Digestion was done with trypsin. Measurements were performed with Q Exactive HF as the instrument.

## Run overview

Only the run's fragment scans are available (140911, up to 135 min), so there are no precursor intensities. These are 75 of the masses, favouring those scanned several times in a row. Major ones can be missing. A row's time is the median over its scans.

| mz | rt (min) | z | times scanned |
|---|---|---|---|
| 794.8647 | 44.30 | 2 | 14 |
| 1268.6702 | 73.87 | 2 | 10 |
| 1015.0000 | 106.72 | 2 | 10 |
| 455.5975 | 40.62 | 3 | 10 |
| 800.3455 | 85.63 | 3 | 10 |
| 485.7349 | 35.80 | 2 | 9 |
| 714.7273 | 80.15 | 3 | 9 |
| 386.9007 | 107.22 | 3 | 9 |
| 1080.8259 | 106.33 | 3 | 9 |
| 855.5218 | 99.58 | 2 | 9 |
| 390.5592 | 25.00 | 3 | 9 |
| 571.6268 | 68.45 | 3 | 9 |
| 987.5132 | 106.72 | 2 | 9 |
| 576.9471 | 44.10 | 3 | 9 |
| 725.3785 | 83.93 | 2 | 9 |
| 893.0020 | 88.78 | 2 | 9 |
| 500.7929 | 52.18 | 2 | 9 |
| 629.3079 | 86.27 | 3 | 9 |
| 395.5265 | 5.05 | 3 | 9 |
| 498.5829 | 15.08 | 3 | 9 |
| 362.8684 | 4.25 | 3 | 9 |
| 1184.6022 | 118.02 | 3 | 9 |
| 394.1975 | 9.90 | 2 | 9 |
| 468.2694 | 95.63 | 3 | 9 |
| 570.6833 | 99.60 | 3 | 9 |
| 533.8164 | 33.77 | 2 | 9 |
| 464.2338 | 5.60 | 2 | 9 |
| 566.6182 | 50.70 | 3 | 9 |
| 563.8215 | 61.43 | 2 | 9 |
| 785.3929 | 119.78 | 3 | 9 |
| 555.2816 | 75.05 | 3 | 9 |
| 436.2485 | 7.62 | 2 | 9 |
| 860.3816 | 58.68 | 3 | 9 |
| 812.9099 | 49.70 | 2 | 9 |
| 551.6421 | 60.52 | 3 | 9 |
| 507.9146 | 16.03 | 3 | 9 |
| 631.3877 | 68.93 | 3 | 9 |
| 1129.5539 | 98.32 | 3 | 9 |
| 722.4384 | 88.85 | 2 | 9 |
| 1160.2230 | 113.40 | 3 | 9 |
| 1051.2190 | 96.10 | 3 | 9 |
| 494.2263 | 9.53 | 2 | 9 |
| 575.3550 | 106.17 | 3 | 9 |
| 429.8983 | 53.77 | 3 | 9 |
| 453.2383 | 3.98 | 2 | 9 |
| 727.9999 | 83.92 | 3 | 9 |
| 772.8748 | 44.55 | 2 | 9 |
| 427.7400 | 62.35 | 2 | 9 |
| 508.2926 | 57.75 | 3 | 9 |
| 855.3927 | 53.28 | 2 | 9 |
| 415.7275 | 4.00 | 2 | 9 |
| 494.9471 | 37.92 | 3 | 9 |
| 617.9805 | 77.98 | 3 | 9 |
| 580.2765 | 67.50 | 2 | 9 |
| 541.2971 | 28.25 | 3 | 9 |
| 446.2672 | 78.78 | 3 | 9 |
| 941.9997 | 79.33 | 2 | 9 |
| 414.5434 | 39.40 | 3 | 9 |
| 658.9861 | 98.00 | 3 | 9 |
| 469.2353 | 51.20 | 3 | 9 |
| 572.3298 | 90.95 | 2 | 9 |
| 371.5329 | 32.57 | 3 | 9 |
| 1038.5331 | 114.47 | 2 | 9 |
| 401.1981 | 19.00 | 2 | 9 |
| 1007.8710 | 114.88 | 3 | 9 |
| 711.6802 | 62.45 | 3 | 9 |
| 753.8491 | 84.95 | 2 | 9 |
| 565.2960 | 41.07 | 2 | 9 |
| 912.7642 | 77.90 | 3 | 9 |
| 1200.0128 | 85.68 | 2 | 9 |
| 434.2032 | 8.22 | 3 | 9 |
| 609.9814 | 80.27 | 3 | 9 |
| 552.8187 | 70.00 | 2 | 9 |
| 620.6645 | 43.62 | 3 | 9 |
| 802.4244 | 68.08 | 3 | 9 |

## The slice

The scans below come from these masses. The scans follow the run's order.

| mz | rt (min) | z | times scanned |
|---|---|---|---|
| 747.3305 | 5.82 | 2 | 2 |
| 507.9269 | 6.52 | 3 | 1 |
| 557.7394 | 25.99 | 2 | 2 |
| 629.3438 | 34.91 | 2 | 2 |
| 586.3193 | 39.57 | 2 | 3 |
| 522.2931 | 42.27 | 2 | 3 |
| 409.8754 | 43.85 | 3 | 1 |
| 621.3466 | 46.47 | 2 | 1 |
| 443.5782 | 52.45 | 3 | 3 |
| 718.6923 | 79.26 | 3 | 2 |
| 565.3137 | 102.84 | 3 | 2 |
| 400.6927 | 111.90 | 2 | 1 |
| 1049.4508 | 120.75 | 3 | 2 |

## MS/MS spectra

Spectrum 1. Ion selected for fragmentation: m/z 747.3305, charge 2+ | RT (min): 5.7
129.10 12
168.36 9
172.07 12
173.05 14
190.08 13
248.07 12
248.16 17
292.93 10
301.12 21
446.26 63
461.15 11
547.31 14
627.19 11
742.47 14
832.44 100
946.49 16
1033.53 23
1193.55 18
Annotation: 248.16 y2+ | 446.26 y4+ | 547.31 y5+ | 832.44 y8+ | 946.49 y9+ | 1033.53 y10+ | 1193.55 y11+ | 173.05 b2+ | 301.12 b3+ | 461.15 b4+ | 129.10 y1-H2O+ | 248.07 internal-C(+57.02)S
Peptide matches:
- DGQC(+57.02)SNPSTTPTTK - confident, 99%

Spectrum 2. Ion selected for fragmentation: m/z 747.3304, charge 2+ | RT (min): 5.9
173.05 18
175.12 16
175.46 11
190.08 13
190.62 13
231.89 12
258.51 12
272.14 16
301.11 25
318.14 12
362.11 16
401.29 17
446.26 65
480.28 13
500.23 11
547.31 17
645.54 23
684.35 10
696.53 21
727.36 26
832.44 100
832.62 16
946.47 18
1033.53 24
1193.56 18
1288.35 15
The same precursor as scan 1 and at about the same time. Shared peaks include scan 1's b2+, b3+, y4+, y5+, y8+, y9+, y10+ and y11+.
Annotation: 446.26 y4+ | 547.31 y5+ | 832.44 y8+ | 946.47 y9+ | 1033.53 y10+ | 1193.56 y11+ | 173.05 b2+ | 301.11 b3+ | 362.11 internal-C(+57.02)SN
Peptide matches:
- DGQC(+57.02)SNPSTTPTTK - confident, 99%

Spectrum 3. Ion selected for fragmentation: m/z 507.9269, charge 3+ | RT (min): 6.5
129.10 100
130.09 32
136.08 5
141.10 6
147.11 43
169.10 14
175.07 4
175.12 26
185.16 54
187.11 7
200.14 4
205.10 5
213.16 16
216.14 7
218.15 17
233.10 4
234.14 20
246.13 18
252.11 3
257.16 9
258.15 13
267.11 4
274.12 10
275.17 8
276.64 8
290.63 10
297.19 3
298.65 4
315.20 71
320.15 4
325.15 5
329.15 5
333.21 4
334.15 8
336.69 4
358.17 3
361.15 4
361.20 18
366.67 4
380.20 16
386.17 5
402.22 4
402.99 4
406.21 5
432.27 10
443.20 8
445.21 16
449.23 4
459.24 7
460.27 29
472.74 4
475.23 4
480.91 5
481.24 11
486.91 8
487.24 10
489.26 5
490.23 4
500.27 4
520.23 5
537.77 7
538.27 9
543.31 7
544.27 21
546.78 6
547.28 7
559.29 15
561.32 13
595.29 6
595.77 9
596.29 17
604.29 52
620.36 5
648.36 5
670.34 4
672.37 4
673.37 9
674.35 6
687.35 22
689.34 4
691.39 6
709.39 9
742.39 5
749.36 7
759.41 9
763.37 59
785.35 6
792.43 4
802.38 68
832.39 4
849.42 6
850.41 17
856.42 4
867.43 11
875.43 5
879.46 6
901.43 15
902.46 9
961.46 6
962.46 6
Annotation: 147.11 y1+ | 218.15 y2+ | 315.20 y3+ | 544.27 y5+ | 672.37 y6+ | 336.69 y6++ | 759.41 y7+ | 380.20 y7++ | 961.46 y9+ | 481.24 y9++ | 361.20 b3+ | 460.27 b4+ | 561.32 b5+ | 648.36 b6+ | 763.37 b7+ | 850.41 b8+ | 546.78 b10++ | 604.29 b11++ | 129.10 y1-H2O+ | 130.09 y1-NH3+ | 200.14 y2-H2O+ | 297.19 y3-H2O+ | 742.39 y7-NH3+ | 856.42 y8-H2O+ | 543.31 b5-H2O+ | 832.39 b8-H2O+ | 537.77 b10-H2O++ | 538.27 b10-NH3++ | 595.29 b11-H2O++ | 595.77 b11-NH3++ | 333.21 a3+ | 432.27 a4+ | 620.36 a6+ | 358.17 internal-KND | 445.21 internal-DSKN | 547.28 b10++ 13C | 962.46 y9+ 13C
Peptide matches:
- RGFVTSDSKNDPAK - confident, 99%

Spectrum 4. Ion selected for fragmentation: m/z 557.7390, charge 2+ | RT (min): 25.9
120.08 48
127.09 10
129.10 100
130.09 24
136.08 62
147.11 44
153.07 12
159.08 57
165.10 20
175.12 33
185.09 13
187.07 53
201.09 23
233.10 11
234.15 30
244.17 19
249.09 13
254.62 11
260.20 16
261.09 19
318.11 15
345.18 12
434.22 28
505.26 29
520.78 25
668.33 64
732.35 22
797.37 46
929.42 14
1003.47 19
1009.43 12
Annotation: 147.11 y1+ | 234.15 y2+ | 434.22 y4+ | 505.26 y5+ | 668.33 y6+ | 797.37 y7+ | 187.07 b2+ | 318.11 b3+ | 129.10 y1-H2O+ | 130.09 y1-NH3+ | 345.18 y3-H2O+ | 159.08 a2+ | 201.09 internal-AE | 233.10 internal-ME-CO | 261.09 internal-ME | 136.08 Imm-Y
Peptide matches:
- DAMEYAAESK - confident, 99%

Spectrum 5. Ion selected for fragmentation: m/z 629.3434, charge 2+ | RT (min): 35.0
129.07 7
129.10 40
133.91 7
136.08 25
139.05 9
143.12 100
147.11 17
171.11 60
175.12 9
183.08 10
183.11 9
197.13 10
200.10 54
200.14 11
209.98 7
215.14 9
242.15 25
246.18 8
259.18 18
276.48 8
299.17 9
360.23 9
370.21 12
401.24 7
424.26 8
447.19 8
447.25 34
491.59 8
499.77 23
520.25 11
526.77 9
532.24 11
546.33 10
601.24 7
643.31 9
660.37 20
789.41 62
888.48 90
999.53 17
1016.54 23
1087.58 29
Annotation: 147.11 y1+ | 246.18 y2+ | 360.23 y3+ | 447.25 y4+ | 546.33 y5+ | 660.37 y6+ | 789.41 y7+ | 888.48 y8+ | 1016.54 y9+ | 1087.58 y10+ | 171.11 b2+ | 242.15 b3+ | 370.21 b4+ | 129.10 y1-H2O+ | 999.53 y9-NH3+ | 499.77 y9-H2O++ | 143.12 a2+ | 200.10 internal-AQ | 299.17 internal-AQV
Peptide matches:
- GIAQVENVSNVK - confident, 99%

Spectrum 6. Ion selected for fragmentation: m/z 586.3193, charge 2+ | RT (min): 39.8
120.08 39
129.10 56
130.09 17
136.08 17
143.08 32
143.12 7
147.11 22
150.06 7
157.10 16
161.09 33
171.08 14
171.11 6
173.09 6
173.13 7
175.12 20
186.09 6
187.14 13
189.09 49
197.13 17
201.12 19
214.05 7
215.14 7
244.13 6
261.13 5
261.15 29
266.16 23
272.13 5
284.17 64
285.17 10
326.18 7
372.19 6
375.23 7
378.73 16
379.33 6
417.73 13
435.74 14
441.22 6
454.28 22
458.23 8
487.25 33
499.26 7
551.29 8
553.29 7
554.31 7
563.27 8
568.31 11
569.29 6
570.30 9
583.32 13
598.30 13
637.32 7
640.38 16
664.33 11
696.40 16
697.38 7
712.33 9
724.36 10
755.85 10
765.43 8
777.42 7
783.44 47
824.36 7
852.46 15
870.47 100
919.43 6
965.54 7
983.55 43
Annotation: 147.11 y1+ | 284.17 y2+ | 454.28 y4+ | 583.32 y5+ | 696.40 y6+ | 783.44 y7+ | 870.47 y8+ | 435.74 y8++ | 983.55 y9+ | 189.09 b2+ | 129.10 y1-H2O+ | 130.09 y1-NH3+ | 266.16 y2-H2O+ | 765.43 y7-H2O+ | 852.46 y8-H2O+ | 965.54 y9-H2O+ | 171.08 b2-H2O+ | 458.23 b5-H2O+ | 161.09 a2+ | 143.12 internal-GI-CO | 171.11 internal-GI | 173.13 internal-LS-CO | 187.14 internal-TL-CO | 197.13 internal-TL-H2O | 201.12 internal-LS | 215.14 internal-TL
Peptide matches:
- STLSSLEGIHK - confident, 99%

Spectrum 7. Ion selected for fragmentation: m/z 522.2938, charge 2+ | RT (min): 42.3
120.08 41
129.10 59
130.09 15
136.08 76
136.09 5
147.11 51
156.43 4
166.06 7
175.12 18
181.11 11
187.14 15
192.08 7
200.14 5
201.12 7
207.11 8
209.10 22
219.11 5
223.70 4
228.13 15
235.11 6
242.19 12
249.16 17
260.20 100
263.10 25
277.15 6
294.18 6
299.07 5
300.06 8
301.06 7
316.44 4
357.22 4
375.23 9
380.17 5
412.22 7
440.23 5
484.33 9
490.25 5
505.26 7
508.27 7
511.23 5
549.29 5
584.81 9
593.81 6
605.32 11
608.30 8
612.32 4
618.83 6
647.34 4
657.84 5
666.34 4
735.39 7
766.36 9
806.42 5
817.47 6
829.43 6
Annotation: no assignments
Peptide matches: unassigned

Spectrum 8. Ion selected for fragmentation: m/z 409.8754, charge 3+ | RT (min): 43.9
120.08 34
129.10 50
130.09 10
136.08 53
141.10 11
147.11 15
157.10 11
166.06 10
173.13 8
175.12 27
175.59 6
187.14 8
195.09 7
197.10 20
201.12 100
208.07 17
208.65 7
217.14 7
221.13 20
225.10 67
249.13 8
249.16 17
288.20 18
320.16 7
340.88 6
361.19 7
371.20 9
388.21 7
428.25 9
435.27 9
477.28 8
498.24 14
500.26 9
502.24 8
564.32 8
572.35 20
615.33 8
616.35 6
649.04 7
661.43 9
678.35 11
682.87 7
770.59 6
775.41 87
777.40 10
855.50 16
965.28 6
Annotation: 175.12 y1+ | 288.20 y2+ | 435.27 y3+ | 564.32 y4+ | 678.35 y5+ | 775.41 y6+ | 388.21 y6++ | 500.26 y8++ | 201.12 a2+ | 120.08 Imm-F
Peptide matches:
- DLSHPNEFIR - confident, 99%

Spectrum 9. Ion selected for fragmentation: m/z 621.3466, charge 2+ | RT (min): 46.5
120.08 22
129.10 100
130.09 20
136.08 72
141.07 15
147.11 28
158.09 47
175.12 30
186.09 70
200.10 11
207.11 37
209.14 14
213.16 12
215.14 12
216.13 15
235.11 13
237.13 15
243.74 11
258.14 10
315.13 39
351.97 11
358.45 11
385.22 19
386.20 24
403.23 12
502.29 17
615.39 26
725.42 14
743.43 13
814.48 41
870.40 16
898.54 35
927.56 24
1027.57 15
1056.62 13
Annotation: 147.11 y1+ | 403.23 y3+ | 502.29 y4+ | 615.39 y5+ | 743.43 y6+ | 814.48 y7+ | 927.56 y8+ | 1056.62 y9+ | 186.09 b2+ | 315.13 b3+ | 129.10 y1-H2O+ | 130.09 y1-NH3+ | 258.14 y2-NH3+ | 385.22 y3-H2O+ | 386.20 y3-NH3+ | 158.09 a2+ | 200.10 internal-AQ | 213.16 internal-LV
Peptide matches:
- NAELAQLVQQK - confident, 99%

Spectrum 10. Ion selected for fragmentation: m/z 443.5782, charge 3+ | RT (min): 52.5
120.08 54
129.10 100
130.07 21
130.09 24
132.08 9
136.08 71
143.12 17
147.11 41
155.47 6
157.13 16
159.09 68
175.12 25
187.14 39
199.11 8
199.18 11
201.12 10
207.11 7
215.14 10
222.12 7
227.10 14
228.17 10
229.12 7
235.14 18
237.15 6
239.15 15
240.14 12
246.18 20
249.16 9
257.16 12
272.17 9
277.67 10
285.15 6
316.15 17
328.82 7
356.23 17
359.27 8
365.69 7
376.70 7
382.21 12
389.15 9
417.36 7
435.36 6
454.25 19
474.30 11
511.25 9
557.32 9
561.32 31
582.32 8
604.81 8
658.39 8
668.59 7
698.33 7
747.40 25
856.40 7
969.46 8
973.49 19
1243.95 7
Annotation: 147.11 y1+ | 246.18 y2+ | 359.27 y3+ | 474.30 y4+ | 561.32 y5+ | 747.40 y6+ | 973.49 y8+ | 228.17 b2+ | 356.23 b3+ | 582.32 b5+ | 129.10 y1-H2O+ | 130.09 y1-NH3+ | 365.69 y6-NH3++ | 316.15 internal-SDI | 389.15 internal-WSD | 159.09 Imm-W
Peptide matches:
- VKQPEWSDIVK - confident, 99%

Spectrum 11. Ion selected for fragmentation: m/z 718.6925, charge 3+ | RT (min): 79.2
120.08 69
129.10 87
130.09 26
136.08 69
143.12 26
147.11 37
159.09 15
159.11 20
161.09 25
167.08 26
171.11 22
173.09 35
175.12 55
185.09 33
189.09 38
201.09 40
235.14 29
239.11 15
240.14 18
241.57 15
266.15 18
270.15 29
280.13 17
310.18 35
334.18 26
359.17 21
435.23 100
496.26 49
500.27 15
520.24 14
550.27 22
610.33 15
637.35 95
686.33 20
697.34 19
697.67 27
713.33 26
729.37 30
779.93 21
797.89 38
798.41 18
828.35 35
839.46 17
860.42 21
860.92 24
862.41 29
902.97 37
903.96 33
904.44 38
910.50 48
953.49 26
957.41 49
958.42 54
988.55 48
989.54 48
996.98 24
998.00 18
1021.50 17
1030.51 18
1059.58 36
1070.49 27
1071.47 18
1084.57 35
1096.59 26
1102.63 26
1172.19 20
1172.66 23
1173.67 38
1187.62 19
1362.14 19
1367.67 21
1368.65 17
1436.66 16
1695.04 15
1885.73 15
Annotation: 175.12 y1+ | 435.23 y3+ | 550.27 y4+ | 713.33 y5+ | 828.35 y6+ | 957.41 y7+ | 1070.49 y8+ | 1367.67 y11+ | 189.09 b2+ | 1084.57 b10+ | 860.42 b15++ | 270.15 b3-H2O+ | 953.49 b9-H2O+ | 161.09 a2+ | 500.27 internal-IEKE | 136.08 Imm-Y | 860.92 b15++ 13C
Peptide matches:
- TSVIEKEPSILEDYDPYR - confident, 99%

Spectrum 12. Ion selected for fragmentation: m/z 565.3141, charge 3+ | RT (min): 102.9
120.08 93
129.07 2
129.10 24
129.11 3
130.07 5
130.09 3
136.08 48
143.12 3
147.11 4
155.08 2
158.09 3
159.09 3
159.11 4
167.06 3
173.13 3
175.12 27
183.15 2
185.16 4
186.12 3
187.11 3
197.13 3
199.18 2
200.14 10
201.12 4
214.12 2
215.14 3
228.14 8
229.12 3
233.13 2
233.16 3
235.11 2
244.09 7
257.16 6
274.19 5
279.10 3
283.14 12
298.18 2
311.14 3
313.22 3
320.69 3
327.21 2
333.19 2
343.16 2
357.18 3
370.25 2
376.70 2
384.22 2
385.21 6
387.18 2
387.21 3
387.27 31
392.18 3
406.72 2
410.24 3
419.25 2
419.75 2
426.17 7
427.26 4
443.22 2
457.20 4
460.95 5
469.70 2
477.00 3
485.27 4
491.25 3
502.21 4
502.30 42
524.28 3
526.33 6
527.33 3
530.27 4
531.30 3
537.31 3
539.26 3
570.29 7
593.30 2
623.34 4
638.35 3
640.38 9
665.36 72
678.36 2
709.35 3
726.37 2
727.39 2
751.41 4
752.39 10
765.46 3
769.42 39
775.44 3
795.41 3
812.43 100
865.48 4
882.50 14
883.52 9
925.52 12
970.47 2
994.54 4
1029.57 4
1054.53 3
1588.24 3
Annotation: 175.12 y1+ | 274.19 y2+ | 387.27 y3+ | 502.30 y4+ | 665.36 y5+ | 333.19 y5++ | 812.43 y6+ | 406.72 y6++ | 925.52 y7+ | 200.14 b2+ | 313.22 b3+ | 427.26 b4+ | 526.33 b5+ | 640.38 b6+ | 320.69 b6++ | 769.42 b7+ | 385.21 b7++ | 882.50 b8+ | 1029.57 b9+ | 158.09 y1-NH3+ | 257.16 y2-NH3+ | 370.25 y3-NH3+ | 485.27 y4-NH3+ | 410.24 b4-NH3+ | 623.34 b6-NH3+ | 751.41 b7-H2O+ | 752.39 b7-NH3+ | 376.70 b7-NH3++ | 865.48 b8-NH3+ | 186.12 internal-NV-CO | 201.12 internal-DL-CO | 214.12 internal-NV | 228.14 internal-IN | 229.12 internal-DL | 244.09 internal-NE | 279.10 internal-YD | 283.14 internal-FY-CO | 311.14 internal-FY | 343.16 internal-VNE | 357.18 internal-NEI | 392.18 internal-YDL | 426.17 internal-FYD | 457.20 internal-NVNE | 491.25 internal-YDLV | 120.08 Imm-F | 129.11 Imm-R | 136.08 Imm-Y
Peptide matches:
- AKINVNEIFYDLVR - confident, 98%

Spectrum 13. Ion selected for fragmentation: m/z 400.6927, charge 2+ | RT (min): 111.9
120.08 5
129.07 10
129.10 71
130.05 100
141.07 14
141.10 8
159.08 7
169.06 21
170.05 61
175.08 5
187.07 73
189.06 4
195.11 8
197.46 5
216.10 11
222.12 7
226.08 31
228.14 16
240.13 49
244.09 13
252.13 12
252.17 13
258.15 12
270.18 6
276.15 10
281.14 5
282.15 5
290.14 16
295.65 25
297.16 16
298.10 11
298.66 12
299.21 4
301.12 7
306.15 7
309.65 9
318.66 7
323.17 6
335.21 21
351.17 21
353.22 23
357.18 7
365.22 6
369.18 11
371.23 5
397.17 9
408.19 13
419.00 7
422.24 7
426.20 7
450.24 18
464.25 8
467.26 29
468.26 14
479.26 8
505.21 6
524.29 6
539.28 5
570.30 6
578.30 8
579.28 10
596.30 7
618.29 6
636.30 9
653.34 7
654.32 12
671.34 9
Annotation: 671.34 y6+ | 244.09 b2+ | 129.10 y1-H2O+ | 539.28 y5-H2O+ | 653.34 y6-H2O+ | 654.32 y6-NH3+ | 226.08 b2-H2O+ | 216.10 a2+
Peptide matches:
- ENEPSPK - doubtful, 25%
- other - leaning, 75%

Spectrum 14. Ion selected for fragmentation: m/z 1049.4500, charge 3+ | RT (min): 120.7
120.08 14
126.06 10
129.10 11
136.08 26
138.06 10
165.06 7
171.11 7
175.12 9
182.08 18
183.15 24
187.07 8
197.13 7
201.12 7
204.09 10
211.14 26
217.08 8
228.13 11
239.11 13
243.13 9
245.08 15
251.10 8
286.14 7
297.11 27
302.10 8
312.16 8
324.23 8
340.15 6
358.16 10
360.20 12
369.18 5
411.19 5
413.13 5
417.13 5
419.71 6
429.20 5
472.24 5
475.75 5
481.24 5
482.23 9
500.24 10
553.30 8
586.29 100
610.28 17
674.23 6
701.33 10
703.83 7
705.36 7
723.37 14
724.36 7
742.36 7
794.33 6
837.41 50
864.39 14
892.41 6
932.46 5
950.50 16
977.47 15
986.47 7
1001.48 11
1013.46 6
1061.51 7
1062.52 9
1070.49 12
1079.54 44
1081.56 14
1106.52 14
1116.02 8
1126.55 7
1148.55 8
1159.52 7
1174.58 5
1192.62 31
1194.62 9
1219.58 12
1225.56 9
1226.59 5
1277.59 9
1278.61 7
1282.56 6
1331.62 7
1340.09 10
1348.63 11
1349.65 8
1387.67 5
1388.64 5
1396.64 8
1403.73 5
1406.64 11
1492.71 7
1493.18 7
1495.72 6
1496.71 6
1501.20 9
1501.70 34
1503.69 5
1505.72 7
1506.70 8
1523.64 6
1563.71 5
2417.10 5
Annotation: 182.08 y1+ | 297.11 y2+ | 245.08 b2+ | 358.16 b3+ | 429.20 b4+ | 500.24 b5+ | 742.36 b7+ | 1148.55 b10+ | 1277.59 b11+ | 1406.64 b12+ | 703.83 b12++ | 1505.72 b13+ | 340.15 b3-H2O+ | 411.19 b4-H2O+ | 482.23 b5-H2O+ | 724.36 b7-H2O+ | 1388.64 b12-H2O+ | 217.08 a2+ | 136.08 Imm-Y
Peptide matches:
- EDLAALEKDYEEVGLDTVADDDEQGEDY - fairly confident, 90%

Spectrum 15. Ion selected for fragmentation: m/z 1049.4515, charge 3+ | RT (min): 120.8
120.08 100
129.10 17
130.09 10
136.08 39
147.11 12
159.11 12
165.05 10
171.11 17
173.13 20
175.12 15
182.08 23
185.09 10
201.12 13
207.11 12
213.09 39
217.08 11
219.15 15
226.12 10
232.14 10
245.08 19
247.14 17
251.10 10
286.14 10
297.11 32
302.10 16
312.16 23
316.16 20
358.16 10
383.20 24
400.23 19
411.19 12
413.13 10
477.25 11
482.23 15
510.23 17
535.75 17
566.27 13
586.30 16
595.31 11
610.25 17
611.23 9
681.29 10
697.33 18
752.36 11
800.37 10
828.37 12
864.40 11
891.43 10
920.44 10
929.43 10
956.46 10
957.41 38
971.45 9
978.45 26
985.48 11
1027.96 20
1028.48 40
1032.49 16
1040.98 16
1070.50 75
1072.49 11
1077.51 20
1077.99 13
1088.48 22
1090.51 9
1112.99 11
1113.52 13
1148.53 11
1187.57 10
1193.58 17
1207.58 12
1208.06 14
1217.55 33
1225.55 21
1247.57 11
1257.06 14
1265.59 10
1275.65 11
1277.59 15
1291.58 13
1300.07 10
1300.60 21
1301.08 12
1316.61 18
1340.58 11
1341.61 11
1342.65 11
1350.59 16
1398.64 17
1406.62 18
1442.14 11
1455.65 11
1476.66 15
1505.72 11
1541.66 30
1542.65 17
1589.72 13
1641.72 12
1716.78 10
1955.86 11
The same precursor as scan 14 and at about the same time. Shared peaks include scan 14's b2+, b3+, b11+, b12+, y1+ and y2+.
Annotation: 182.08 y1+ | 297.11 y2+ | 611.23 y5+ | 245.08 b2+ | 358.16 b3+ | 985.48 b9+ | 1277.59 b11+ | 1406.62 b12+ | 411.19 b4-H2O+ | 595.31 b6-H2O+ | 566.27 b10-NH3++ | 217.08 a2+ | 136.08 Imm-Y
Peptide matches:
- EDLAALEKDYEEVGLDTVADDDEQGEDY - fairly confident, 90%

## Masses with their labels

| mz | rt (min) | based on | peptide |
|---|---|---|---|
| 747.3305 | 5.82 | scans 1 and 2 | DGQC(+57.02)SNPSTTPTTK |
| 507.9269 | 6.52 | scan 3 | RGFVTSDSKNDPAK |
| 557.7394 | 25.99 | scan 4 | DAMEYAAESK |
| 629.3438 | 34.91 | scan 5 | GIAQVENVSNVK |
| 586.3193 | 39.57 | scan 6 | STLSSLEGIHK |
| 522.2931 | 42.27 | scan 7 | unlabelled |
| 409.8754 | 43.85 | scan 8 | DLSHPNEFIR |
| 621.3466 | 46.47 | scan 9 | NAELAQLVQQK |
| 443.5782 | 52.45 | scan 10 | VKQPEWSDIVK |
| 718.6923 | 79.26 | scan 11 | TSVIEKEPSILEDYDPYR |
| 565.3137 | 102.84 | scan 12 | AKINVNEIFYDLVR |
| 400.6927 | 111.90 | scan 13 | ENEPSPK (only a guess) |
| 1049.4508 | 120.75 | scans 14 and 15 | EDLAALEKDYEEVGLDTVADDDEQGEDY |